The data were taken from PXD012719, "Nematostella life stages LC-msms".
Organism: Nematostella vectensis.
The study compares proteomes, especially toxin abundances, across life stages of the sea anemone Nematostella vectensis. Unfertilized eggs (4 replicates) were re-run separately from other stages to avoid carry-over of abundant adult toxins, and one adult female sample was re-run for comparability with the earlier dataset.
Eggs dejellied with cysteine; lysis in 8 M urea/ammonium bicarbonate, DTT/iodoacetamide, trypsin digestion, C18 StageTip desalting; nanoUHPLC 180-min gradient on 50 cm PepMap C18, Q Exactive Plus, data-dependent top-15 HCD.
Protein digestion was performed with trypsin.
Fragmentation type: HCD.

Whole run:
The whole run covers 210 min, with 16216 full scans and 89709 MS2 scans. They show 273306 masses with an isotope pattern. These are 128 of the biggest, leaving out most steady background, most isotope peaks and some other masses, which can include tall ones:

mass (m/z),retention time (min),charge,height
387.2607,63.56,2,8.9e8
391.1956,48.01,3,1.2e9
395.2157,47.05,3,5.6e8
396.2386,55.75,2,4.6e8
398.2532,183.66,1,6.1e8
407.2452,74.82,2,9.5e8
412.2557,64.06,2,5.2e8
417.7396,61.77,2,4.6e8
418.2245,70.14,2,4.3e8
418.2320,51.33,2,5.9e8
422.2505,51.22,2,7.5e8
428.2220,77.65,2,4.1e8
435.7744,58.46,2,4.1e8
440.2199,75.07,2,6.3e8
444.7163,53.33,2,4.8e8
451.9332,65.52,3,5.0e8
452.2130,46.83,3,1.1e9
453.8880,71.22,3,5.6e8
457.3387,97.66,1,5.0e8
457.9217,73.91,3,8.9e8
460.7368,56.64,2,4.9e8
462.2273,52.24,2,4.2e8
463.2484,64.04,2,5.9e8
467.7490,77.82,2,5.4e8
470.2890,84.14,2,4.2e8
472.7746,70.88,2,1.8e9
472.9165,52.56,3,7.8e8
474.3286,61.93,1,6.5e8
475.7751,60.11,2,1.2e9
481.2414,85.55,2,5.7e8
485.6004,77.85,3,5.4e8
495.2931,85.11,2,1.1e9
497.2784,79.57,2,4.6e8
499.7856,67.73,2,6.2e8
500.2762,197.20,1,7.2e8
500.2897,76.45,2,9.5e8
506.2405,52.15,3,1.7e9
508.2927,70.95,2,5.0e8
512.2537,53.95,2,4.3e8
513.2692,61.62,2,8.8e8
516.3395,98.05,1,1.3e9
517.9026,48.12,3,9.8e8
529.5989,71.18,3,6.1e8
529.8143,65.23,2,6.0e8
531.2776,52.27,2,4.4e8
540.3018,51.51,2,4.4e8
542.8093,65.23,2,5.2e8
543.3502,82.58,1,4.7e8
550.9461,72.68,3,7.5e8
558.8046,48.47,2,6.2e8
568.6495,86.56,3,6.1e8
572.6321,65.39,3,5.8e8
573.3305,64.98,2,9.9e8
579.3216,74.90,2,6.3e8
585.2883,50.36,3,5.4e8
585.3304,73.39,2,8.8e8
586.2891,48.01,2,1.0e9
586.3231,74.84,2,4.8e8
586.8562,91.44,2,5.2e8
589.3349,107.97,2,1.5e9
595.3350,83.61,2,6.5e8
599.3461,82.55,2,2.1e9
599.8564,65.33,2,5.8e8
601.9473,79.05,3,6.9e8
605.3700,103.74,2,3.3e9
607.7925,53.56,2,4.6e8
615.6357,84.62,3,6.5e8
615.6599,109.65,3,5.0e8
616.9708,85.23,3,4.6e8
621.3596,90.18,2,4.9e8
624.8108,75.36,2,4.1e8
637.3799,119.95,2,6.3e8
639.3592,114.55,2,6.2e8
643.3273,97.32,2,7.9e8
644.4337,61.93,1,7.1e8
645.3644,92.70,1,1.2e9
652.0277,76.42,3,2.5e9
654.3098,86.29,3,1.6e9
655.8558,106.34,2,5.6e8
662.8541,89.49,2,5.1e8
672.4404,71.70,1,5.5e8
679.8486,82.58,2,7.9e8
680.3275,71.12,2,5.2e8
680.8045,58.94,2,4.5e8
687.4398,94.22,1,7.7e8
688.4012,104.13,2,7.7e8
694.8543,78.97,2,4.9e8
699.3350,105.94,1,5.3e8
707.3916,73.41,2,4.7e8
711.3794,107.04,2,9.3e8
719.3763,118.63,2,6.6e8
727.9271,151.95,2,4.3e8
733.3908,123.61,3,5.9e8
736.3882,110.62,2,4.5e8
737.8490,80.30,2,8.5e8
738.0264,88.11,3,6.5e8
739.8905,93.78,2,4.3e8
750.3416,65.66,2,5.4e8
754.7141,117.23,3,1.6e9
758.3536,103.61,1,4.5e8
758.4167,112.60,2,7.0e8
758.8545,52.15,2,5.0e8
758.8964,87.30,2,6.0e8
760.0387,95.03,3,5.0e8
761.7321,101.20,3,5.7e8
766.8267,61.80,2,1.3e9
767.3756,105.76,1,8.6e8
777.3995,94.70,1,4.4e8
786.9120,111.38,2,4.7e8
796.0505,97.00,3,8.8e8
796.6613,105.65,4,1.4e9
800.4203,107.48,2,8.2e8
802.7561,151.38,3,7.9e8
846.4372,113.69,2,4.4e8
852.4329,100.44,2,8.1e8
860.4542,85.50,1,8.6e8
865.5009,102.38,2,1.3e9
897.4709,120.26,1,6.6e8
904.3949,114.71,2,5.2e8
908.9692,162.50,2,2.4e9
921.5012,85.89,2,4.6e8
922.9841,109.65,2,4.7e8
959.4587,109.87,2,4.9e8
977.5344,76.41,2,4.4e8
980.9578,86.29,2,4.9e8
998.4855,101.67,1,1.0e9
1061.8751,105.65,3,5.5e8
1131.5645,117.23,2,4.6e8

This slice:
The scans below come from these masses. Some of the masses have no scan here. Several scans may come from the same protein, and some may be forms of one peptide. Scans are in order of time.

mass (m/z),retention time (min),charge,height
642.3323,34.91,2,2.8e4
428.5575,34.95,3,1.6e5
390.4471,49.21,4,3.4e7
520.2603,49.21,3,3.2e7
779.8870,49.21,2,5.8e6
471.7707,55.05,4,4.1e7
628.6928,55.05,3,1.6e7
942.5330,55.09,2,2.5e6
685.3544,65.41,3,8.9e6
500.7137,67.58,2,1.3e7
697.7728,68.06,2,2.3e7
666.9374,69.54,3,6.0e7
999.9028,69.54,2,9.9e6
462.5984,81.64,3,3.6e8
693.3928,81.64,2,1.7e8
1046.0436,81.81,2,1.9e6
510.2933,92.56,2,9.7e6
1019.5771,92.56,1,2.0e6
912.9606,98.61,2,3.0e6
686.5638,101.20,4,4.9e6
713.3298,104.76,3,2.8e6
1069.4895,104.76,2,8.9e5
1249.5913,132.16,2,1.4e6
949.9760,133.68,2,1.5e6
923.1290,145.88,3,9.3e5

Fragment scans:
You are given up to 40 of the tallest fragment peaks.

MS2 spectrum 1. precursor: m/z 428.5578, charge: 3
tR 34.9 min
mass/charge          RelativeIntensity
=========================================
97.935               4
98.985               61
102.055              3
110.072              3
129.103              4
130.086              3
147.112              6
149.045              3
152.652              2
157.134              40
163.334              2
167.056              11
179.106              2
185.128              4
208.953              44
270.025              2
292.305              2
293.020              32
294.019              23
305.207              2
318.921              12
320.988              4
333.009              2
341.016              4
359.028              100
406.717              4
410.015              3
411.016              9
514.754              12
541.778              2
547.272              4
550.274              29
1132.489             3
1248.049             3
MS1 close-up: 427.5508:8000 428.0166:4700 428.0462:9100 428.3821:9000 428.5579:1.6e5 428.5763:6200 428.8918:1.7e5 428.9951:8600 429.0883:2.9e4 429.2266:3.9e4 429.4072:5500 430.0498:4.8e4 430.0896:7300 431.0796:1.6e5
Assignment: AIASEHKVEGDK, 0.90
Protein: Protein disulfide-isomerase (NEMVEDRAFT_v1g118540, A7SHH5)
Peak annotations: immonium E at 102.055; immonium H at 110.072; y1-H2O at 129.103; y1-NH3 at 130.086; y1 at 147.112; a2 at 157.134; b2 at 185.128; y7++ at 406.717; y9++ at 514.754; y5 at 547.272; y10++ at 550.274

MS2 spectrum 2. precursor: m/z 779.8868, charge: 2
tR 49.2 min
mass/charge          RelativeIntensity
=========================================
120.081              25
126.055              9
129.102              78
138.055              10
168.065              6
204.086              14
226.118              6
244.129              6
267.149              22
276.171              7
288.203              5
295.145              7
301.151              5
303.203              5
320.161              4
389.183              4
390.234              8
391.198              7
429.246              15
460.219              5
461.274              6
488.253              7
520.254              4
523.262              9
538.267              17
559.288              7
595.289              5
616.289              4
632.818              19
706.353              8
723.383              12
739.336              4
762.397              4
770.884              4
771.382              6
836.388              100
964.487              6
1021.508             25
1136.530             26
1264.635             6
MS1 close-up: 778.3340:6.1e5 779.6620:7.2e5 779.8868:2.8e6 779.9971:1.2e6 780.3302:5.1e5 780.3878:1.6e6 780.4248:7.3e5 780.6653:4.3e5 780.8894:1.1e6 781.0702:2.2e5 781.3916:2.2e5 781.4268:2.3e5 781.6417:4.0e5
Assignment: FFKDGKPSEYAGGR, 0.99
Protein: Protein disulfide-isomerase (NEMVEDRAFT_v1g118540, A7SHH5)
Peak annotations: immonium F at 120.081; int. KD at 244.129; a2 at 267.149; int. FK at 276.171; b2 at 295.145; int. KDG at 301.151; int. FKD at 391.198; int. KDGK at 429.246; b4-H2O at 520.254; y5 at 523.262; b4 at 538.267; b5 at 595.289; y12++ at 632.818; y13++ at 706.353; b6 at 723.383; y7 at 739.336; precursor-H2O++ at 770.884; precursor-H2O++ M+1 at 771.382; y8 at 836.388; y9 at 964.487; y10 at 1021.508; y11 at 1136.530; y12 at 1264.635

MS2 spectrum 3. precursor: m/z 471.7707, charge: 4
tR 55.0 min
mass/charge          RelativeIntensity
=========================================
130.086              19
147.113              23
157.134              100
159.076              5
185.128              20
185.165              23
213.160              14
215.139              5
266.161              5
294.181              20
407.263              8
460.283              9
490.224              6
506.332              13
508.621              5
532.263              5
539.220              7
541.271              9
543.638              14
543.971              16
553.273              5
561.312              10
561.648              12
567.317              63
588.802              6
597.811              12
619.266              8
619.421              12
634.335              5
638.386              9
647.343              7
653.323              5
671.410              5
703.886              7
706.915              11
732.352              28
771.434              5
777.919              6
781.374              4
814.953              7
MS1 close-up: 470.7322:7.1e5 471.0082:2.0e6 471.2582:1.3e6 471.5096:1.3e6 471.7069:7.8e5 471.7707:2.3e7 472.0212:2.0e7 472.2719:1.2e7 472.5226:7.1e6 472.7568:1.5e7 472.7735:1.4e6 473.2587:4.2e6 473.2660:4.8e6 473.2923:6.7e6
Against scan 1, the neutral mass is about 600.40 Da heavier. Shared peaks include scan 1's b2 and y1. Shifted by that mass, divided by the ion's charge: scan 1's y7++ to 706.915 (y12++ here), y9++ to 814.953 (y14++ here).
Assignment: AIASEHKVEGDKIVLFK, 0.99
Protein: Protein disulfide-isomerase (NEMVEDRAFT_v1g118540, A7SHH5)
Peak annotations: y1-NH3 at 130.086; y1 at 147.113; a2 at 157.134; int. AS at 159.076; b2 at 185.128; int. IV-CO at 185.165; int. IV at 213.160; int. HK at 266.161; y2 at 294.181; y3 at 407.263; y8++ at 460.283; y4 at 506.332; y14+++ at 543.638; y14+++ M+1 at 543.971; y15+++ at 567.317; y5 at 619.421; y11++ at 638.386; y12++ at 706.915; y13++ at 771.434; y14++ at 814.953

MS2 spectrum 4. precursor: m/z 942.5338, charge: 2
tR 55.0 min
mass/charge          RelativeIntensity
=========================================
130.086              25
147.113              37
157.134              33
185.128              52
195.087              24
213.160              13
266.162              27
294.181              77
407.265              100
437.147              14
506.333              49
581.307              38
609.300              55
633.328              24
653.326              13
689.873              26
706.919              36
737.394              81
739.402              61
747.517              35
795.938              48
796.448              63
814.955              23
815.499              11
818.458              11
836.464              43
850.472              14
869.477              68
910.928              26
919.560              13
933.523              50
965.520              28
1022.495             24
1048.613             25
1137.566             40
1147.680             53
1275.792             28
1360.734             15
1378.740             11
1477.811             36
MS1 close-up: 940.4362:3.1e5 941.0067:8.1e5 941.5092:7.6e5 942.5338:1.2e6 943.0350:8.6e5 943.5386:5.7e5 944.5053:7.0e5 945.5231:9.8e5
Same neutral mass as scan 3, in a different charge state and at about the same time. Shared peaks include that scan's b2, y1, y2, y3, y4, y12++ and y14++.
Assignment: AIASEHKVEGDKIVLFK, 0.99
Protein: Protein disulfide-isomerase (NEMVEDRAFT_v1g118540, A7SHH5)
Peak annotations: y1-NH3 at 130.086; y1 at 147.113; a2 at 157.134; b2 at 185.128; int. IV at 213.160; int. HK at 266.162; y2 at 294.181; y3 at 407.265; y4 at 506.333; a6 at 581.307; b6 at 609.300; b12++ at 633.328; b13++ at 689.873; y12++ at 706.919; b7 at 737.394; b14++ at 739.402; y6 at 747.517; b15++ at 795.938; y14++ at 814.955; b8-H2O at 818.458; b8 at 836.464; y15++ at 850.472; b16++ at 869.477; y8 at 919.560; precursor-H2O++ at 933.523; b9 at 965.520; y9 at 1048.613; b11 at 1137.566; y10 at 1147.680; b13-H2O at 1360.734; b13 at 1378.740; b14 at 1477.811

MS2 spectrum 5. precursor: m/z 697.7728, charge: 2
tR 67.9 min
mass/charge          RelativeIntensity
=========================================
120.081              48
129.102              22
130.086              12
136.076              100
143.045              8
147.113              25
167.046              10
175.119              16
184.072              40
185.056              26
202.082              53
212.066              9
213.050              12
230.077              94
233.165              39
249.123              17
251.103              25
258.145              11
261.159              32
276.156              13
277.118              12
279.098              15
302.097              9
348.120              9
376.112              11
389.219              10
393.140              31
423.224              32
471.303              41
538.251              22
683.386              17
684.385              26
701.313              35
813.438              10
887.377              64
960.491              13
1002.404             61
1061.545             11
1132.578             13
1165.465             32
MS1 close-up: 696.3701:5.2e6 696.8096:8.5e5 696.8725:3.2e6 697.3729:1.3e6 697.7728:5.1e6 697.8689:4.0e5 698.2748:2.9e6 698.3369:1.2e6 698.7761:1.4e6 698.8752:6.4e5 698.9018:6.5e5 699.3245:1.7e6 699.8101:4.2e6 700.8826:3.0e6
Assignment: NDYDGEYDFEK, 0.99
Protein: Protein disulfide-isomerase (NEMVEDRAFT_v1g118540, A7SHH5)
Peak annotations: immonium F at 120.081; y1-H2O at 129.102; y1-NH3 at 130.086; immonium Y at 136.076; y1 at 147.113; a2 at 202.082; b2-H2O at 212.066; b2-NH3 at 213.050; b2 at 230.077; int. FE-CO at 249.123; int. DY-CO at 251.103; y2-H2O at 258.145; y2 at 276.156; int. FE at 277.118; int. DY at 279.098; int. DGE at 302.097; b3-NH3 at 376.112; b3 at 393.140; y3 at 423.224; y4 at 538.251; y5 at 701.313; y7 at 887.377; y8 at 1002.404; y9 at 1165.465

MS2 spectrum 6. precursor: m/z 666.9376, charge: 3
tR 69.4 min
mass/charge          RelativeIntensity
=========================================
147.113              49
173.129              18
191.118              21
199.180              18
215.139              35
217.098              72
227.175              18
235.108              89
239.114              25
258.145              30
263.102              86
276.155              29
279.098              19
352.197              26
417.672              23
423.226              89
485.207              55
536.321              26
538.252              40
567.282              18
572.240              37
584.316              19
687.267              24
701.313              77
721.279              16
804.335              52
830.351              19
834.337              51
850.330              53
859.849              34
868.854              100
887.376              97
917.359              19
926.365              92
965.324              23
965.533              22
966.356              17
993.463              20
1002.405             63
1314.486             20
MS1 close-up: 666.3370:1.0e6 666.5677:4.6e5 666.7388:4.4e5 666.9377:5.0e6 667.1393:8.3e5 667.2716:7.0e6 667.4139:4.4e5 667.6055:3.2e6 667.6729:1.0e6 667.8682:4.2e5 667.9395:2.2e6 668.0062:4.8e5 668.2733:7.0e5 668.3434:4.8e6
Relative to scan 5, the neutral mass is about 604.26 Da heavier. Shared peaks include scan 5's y1, y2, y3, y4, y5, y7 and y8. Moved by the same mass: that scan's b2 to 834.337 (b7 here).
Assignment: FDEGRNDYDGEYDFEK, 0.99
Protein: Protein disulfide-isomerase (NEMVEDRAFT_v1g118540, A7SHH5)
Peak annotations: y1 at 147.113; a2 at 235.108; y2-H2O at 258.145; b2 at 263.102; y2 at 276.155; int. DY at 279.098; b7++ at 417.672; y3 at 423.226; y4 at 538.252; y5 at 701.313; y13++ at 804.335; y6 at 830.351; b7 at 834.337; y14-H2O++ at 859.849; y14++ at 868.854; y7 at 887.376; y15-H2O++ at 917.359; y15++ at 926.365; y8 at 1002.405

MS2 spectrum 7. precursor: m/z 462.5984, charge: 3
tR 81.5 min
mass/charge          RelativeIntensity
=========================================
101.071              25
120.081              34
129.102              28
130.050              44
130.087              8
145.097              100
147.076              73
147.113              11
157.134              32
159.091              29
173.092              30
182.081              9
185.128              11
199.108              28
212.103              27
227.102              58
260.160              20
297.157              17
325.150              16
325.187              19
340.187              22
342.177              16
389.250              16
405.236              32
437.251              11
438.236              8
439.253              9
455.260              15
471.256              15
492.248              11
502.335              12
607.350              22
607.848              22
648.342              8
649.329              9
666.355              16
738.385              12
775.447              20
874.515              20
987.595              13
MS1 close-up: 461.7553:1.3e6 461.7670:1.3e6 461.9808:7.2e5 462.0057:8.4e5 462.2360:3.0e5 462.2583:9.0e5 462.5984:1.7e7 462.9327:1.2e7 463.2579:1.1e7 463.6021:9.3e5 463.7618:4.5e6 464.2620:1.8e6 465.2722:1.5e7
Assignment: TAPEIVSWLNKK, 0.99
Protein: Protein disulfide-isomerase (NEMVEDRAFT_v1g118540, A7SHH5)
Peak annotations: y1-H2O at 129.102; y1-NH3 at 130.087; a2 at 145.097; y1 at 147.113; immonium W at 159.091; b2 at 173.092; int. PEI at 340.187; y3 at 389.250; y10+++ at 405.236; int. PEIV at 439.253; y4 at 502.335; y10++ at 607.350; y10++ M+1 at 607.848; y6 at 775.447; y7 at 874.515; y8 at 987.595

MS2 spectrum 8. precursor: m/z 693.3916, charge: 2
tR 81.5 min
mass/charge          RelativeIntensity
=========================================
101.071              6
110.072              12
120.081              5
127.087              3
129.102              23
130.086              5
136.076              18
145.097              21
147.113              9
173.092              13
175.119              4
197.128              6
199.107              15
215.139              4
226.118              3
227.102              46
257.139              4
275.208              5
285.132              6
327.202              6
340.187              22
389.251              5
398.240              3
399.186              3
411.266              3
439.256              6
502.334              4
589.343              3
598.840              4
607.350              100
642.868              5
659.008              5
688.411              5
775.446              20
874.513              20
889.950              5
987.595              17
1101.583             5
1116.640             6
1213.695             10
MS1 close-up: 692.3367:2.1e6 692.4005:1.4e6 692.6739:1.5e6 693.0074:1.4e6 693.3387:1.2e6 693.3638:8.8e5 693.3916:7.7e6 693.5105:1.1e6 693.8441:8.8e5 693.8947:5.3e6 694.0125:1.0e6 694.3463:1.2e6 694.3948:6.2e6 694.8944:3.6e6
The same neutral mass as scan 7, in a different charge state and at about the same time. Shared peaks include scan 7's b2, y1, y3, y4, y6, y7, y8 and y10++.
Assignment: TAPEIVSWLNKK, 0.99
Protein: Protein disulfide-isomerase (NEMVEDRAFT_v1g118540, A7SHH5)
Peak annotations: y1-H2O at 129.102; y1-NH3 at 130.086; a2 at 145.097; y1 at 147.113; b2 at 173.092; int. PE-CO at 199.107; int. PE at 227.102; y2 at 275.208; int. PEI at 340.187; y3 at 389.251; b4 at 399.186; int. PEIV at 439.256; y4 at 502.334; y10-NH3++ at 598.840; y10++ at 607.350; y11++ at 642.868; y5 at 688.411; y6 at 775.446; y7 at 874.513; y8 at 987.595; y9 at 1116.640; y10 at 1213.695

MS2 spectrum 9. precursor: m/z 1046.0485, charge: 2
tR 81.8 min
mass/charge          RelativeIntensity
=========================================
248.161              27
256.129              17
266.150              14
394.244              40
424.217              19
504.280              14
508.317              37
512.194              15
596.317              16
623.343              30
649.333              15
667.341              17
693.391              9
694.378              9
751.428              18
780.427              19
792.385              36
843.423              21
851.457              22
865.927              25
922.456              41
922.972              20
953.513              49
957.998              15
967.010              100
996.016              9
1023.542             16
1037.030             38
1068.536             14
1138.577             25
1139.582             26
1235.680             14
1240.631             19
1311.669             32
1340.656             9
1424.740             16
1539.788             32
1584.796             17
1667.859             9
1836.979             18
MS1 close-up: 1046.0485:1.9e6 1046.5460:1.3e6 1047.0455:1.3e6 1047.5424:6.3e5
Assignment: TGPPAKDLATADAMKDFITK, 0.99
Protein: Protein disulfide-isomerase (NEMVEDRAFT_v1g118540, A7SHH5)
Peak annotations: y2 at 248.161; b3 at 256.129; int. PPA at 266.150; int. PPAK at 394.244; b5 at 424.217; int. KDFI at 504.280; y4 at 508.317; y5 at 623.343; b7-H2O at 649.333; b7 at 667.341; y6 at 751.428; b8 at 780.427; b16++ at 792.385; b9 at 851.457; b17++ at 865.927; b18++ at 922.456; y8 at 953.513; y18-H2O++ at 957.998; y18++ at 967.010; b11 at 1023.542; precursor-H2O++ at 1037.030; y9 at 1068.536; b12 at 1138.577; y10 at 1139.582; y11 at 1240.631; y12 at 1311.669; b14 at 1340.656; y13 at 1424.740; y14 at 1539.788; y15 at 1667.859

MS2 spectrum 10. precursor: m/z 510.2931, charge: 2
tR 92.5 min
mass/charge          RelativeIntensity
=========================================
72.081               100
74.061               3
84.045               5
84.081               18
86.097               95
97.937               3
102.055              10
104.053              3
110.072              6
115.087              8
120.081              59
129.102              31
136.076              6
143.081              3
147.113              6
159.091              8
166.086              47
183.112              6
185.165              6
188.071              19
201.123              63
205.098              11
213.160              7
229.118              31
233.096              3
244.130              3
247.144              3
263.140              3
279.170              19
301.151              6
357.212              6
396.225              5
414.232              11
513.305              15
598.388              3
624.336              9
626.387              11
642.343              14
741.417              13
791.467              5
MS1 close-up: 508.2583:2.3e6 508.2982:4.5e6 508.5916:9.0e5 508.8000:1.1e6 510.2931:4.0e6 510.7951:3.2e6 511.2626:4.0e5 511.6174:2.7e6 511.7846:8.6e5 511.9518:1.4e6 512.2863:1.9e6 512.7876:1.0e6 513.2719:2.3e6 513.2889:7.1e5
Assignment: VEGDKIVLF, 0.95
Protein: Protein disulfide-isomerase (NEMVEDRAFT_v1g118540, A7SHH5)
Peak annotations: immonium V at 72.081; immonium E-H2O at 84.045; immonium K-NH3 at 84.081; immonium L/I at 86.097; immonium E at 102.055; immonium F at 120.081; y1 at 166.086; int. IV-CO at 185.165; a2 at 201.123; int. IV at 213.160; b2 at 229.118; int. DK at 244.130; y2 at 279.170; int. GDK at 301.151; int. DKI at 357.212; int. GDKI at 414.232; b6-H2O at 624.336; b6 at 642.343; b7 at 741.417; y7 at 791.467

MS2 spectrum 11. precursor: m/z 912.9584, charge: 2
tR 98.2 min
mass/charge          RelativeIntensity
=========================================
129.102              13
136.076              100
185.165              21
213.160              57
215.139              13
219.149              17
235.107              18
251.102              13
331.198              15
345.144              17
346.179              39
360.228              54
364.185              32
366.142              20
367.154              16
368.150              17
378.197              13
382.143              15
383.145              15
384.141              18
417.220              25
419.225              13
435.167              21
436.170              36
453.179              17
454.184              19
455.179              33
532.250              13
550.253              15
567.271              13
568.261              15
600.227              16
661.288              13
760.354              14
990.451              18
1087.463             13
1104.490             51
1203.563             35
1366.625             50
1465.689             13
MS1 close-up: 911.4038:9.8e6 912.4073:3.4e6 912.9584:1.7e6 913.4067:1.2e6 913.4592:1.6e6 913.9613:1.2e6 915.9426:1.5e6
Assignment: VLFVYVNTEVEDNQR, 0.99
Protein: Protein disulfide-isomerase (NEMVEDRAFT_v1g118540, A7SHH5)
Peak annotations: immonium Y at 136.076; a2 at 185.165; b2 at 213.160; b3 at 360.228; y3 at 417.220; y4 at 532.250; y5 at 661.288; y6 at 760.354; y8 at 990.451; y9-NH3 at 1087.463; y9 at 1104.490; y10 at 1203.563; y11 at 1366.625; y12 at 1465.689

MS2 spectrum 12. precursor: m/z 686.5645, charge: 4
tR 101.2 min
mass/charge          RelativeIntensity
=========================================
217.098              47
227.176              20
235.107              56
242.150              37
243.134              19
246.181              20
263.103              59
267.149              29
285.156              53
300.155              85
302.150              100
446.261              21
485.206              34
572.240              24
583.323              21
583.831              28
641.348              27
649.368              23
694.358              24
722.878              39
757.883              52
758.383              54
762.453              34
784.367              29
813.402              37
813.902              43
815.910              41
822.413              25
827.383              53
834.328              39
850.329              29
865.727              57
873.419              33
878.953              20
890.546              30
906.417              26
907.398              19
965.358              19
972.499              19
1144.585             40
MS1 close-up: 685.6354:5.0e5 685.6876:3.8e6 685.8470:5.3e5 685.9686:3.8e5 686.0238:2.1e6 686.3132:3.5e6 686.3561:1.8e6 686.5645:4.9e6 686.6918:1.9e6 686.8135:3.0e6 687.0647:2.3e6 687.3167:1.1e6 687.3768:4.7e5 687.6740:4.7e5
Assignment: FDEGRNDYDGEYDFEKIQQFVK selected as M+1, 0.99
Protein: Protein disulfide-isomerase (NEMVEDRAFT_v1g118540, A7SHH5)
Peak annotations: a2 at 235.107; y2 at 246.181; b2 at 263.103; y9++ at 583.831; y10++ at 641.348; y5 at 649.368; y11++ at 722.878; y6 at 762.453; y19+++ at 784.367; y13++ at 815.910; y20+++ at 827.383; y21+++ at 865.727; y14++ at 873.419; y7 at 890.546

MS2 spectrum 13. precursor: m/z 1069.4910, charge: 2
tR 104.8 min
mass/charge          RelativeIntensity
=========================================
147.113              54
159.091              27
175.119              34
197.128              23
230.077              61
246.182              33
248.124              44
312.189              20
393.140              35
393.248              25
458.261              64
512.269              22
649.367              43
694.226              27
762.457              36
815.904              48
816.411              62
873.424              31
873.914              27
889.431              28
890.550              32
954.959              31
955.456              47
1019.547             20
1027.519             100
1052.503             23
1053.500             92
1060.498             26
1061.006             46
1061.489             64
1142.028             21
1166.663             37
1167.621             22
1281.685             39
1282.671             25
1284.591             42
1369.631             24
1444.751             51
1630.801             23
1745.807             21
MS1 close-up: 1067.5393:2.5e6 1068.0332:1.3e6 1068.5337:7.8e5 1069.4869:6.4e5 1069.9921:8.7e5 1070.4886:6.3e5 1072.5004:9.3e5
Compared with scan 5, this peptide measures about 743.44 Da heavier. Recurring here: that scan's b2, b3 and y1. Moved by the same mass: scan 5's y3 to 1166.663 (y9 here), y4 to 1281.685 (y10 here), y5 to 1444.751 (y11 here), y7 to 1630.801 (y13 here), y8 to 1745.807 (y14 here).
Assignment: NDYDGEYDFEKIQQFVK, 0.99
Protein: Protein disulfide-isomerase (NEMVEDRAFT_v1g118540, A7SHH5)
Peak annotations: y1 at 147.113; b2 at 230.077; y2 at 246.182; b3 at 393.140; y3 at 393.248; y5 at 649.367; b6 at 694.226; y6 at 762.457; y13++ at 815.904; y13++ M+1 at 816.411; y14++ at 873.424; y7 at 890.550; y15++ at 954.959; y15++ M+1 at 955.456; precursor-H2O++ at 1060.498; precursor-H2O++ M+1 at 1061.006; y9 at 1166.663; y10 at 1281.685; y11 at 1444.751; y13 at 1630.801; y14 at 1745.807

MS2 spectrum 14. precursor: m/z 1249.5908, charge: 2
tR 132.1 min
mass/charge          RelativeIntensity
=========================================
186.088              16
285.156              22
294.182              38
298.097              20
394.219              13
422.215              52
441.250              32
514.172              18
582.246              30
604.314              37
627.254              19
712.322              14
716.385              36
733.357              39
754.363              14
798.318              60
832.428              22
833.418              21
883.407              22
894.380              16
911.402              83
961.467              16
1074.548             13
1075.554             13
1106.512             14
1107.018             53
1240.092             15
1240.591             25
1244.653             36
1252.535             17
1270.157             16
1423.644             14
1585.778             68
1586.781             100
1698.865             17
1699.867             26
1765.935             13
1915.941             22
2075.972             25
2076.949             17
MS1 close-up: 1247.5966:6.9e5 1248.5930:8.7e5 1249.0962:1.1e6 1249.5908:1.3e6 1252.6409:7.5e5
Assignment: NAVHC(cam)TDLPEDGLLEVEYFFK selected as M+2, 0.99
Protein: DM10 domain-containing protein (NEMVEDRAFT_v1g125694, A7SP47)
Peak annotations: b2 at 186.088; b3 at 285.156; y2 at 294.182; int. HC(cam) at 298.097; a4 at 394.219; b4 at 422.215; y3 at 441.250; int. HC(cam)TD at 514.172; b5 at 582.246; y4 at 604.314; y5 at 733.357; b7 at 798.318; y6 at 832.428; a8 at 883.407; b8-NH3 at 894.380; b8 at 911.402; y7 at 961.467; y8 at 1074.548; y8 M+1 at 1075.554; y18++ at 1106.512; y18++ M+1 at 1107.018; precursor-NH3++ at 1240.092; precursor-NH3++ M+1 at 1240.591; y10 at 1244.653; b11 at 1252.535; y13 at 1585.778; y13 M+1 at 1586.781; y14 at 1698.865; y14 M+1 at 1699.867

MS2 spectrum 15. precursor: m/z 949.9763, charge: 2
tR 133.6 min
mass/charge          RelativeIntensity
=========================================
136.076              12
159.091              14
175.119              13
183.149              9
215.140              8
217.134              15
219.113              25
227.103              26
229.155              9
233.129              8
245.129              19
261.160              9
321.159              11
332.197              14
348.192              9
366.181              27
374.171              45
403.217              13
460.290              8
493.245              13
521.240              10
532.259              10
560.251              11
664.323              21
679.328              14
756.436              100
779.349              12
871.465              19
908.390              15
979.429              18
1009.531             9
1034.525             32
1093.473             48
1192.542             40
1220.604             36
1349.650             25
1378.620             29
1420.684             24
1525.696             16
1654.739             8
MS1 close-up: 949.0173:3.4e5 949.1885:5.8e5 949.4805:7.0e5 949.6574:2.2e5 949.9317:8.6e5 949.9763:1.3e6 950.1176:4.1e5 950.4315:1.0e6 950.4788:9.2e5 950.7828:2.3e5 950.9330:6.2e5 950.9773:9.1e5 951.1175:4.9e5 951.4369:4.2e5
Assignment: FAFLAEWYDPQAALTR, 0.99
Protein: DM10 domain-containing protein (NEMVEDRAFT_v1g125694, A7SP47)
Peak annotations: immonium Y at 136.076; immonium W at 159.091; y1 at 175.119; int. LT at 215.140; b2 at 219.113; int. FL at 261.160; int. AFL at 332.197; b3 at 366.181; y4 at 460.290; y7 at 756.436; y8 at 871.465; y9 at 1034.525; y10 at 1220.604; y11 at 1349.650; y12 at 1420.684

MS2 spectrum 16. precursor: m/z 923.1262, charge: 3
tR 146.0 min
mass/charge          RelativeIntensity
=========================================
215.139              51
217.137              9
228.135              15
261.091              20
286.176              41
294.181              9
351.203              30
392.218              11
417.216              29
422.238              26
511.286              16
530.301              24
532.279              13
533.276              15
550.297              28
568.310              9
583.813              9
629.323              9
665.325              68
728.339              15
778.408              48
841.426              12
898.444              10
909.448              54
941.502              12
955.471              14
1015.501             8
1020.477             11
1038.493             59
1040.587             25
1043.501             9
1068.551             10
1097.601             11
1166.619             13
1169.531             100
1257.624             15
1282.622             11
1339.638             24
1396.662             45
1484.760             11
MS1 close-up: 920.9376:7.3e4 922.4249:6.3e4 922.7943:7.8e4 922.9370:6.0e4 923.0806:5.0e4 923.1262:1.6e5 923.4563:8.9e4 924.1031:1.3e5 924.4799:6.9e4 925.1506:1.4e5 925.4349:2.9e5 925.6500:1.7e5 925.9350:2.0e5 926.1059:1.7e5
Assignment: TLAMIKPDAVGC(cam)LGGIMEMIDQAGFK selected as M+1, 0.99
Protein: DM10 domain-containing protein (NEMVEDRAFT_v1g125694, A7SP47)
Peak annotations: b2 at 215.139; int. AVG at 228.135; int. ME at 261.091; b3 at 286.176; y2 at 294.181; y3 at 351.203; b4 at 417.216; y4 at 422.238; b5 at 530.301; y5-NH3 at 533.276; y5 at 550.297; b12++ at 629.323; y6 at 665.325; y7 at 778.408; y8 at 909.448; y9-H2O at 1020.477; y9 at 1038.493; b10 at 1040.587; b11 at 1097.601; y10 at 1169.531; b12 at 1257.624; y11 at 1282.622; y12 at 1339.638; y13 at 1396.662; b15 at 1484.760

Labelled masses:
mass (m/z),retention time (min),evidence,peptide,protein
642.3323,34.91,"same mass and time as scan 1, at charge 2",AIASEHKVEGDK,Protein disulfide-isomerase (A7SHH5)
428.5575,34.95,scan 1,AIASEHKVEGDK,Protein disulfide-isomerase (A7SHH5)
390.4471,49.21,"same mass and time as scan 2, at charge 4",FFKDGKPSEYAGGR,Protein disulfide-isomerase (A7SHH5)
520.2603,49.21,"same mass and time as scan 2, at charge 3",FFKDGKPSEYAGGR,Protein disulfide-isomerase (A7SHH5)
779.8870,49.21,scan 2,FFKDGKPSEYAGGR,Protein disulfide-isomerase (A7SHH5)
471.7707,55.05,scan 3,AIASEHKVEGDKIVLFK,Protein disulfide-isomerase (A7SHH5)
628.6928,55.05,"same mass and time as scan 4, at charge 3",AIASEHKVEGDKIVLFK,Protein disulfide-isomerase (A7SHH5)
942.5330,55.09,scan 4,AIASEHKVEGDKIVLFK,Protein disulfide-isomerase (A7SHH5)
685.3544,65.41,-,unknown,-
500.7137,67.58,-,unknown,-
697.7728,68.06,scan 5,NDYDGEYDFEK,Protein disulfide-isomerase (A7SHH5)
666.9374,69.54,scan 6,FDEGRNDYDGEYDFEK,Protein disulfide-isomerase (A7SHH5)
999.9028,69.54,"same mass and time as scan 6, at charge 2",FDEGRNDYDGEYDFEK,Protein disulfide-isomerase (A7SHH5)
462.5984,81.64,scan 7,TAPEIVSWLNKK,Protein disulfide-isomerase (A7SHH5)
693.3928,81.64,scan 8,TAPEIVSWLNKK,Protein disulfide-isomerase (A7SHH5)
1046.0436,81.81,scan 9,TGPPAKDLATADAMKDFITK,Protein disulfide-isomerase (A7SHH5)
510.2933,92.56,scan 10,VEGDKIVLF,Protein disulfide-isomerase (A7SHH5)
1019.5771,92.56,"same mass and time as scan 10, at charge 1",VEGDKIVLF,Protein disulfide-isomerase (A7SHH5)
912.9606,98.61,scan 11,VLFVYVNTEVEDNQR,Protein disulfide-isomerase (A7SHH5)
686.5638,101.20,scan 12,FDEGRNDYDGEYDFEKIQQFVK selected as M+1,Protein disulfide-isomerase (A7SHH5)
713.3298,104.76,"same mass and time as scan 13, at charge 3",NDYDGEYDFEKIQQFVK,Protein disulfide-isomerase (A7SHH5)
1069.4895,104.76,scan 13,NDYDGEYDFEKIQQFVK,Protein disulfide-isomerase (A7SHH5)
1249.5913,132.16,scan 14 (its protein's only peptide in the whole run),NAVHC(cam)TDLPEDGLLEVEYFFK selected as M+2,DM10 domain-containing protein (A7SP47) (rests on one peptide)
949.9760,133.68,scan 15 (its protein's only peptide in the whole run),FAFLAEWYDPQAALTR,DM10 domain-containing protein (A7SP47) (rests on one peptide)
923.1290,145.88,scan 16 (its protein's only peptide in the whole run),TLAMIKPDAVGC(cam)LGGIMEMIDQAGFK selected as M+1,DM10 domain-containing protein (A7SP47) (rests on one peptide)

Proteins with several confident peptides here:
- Scans 1, 2, 3, 4, 5, 6, 7, 8, 9, 10, 11, 12 and 13: 11 peptides of Protein disulfide-isomerase (NEMVEDRAFT_v1g118540, A7SHH5). These scans cover residues 104-149, 187-203, 205-226 and 282-296 of its 481 residues.
- Scans 14, 15 and 16: 3 peptides of DM10 domain-containing protein (NEMVEDRAFT_v1g125694, A7SP47). These scans cover residues 4-19, 91-116 and 346-366 of its 372 residues.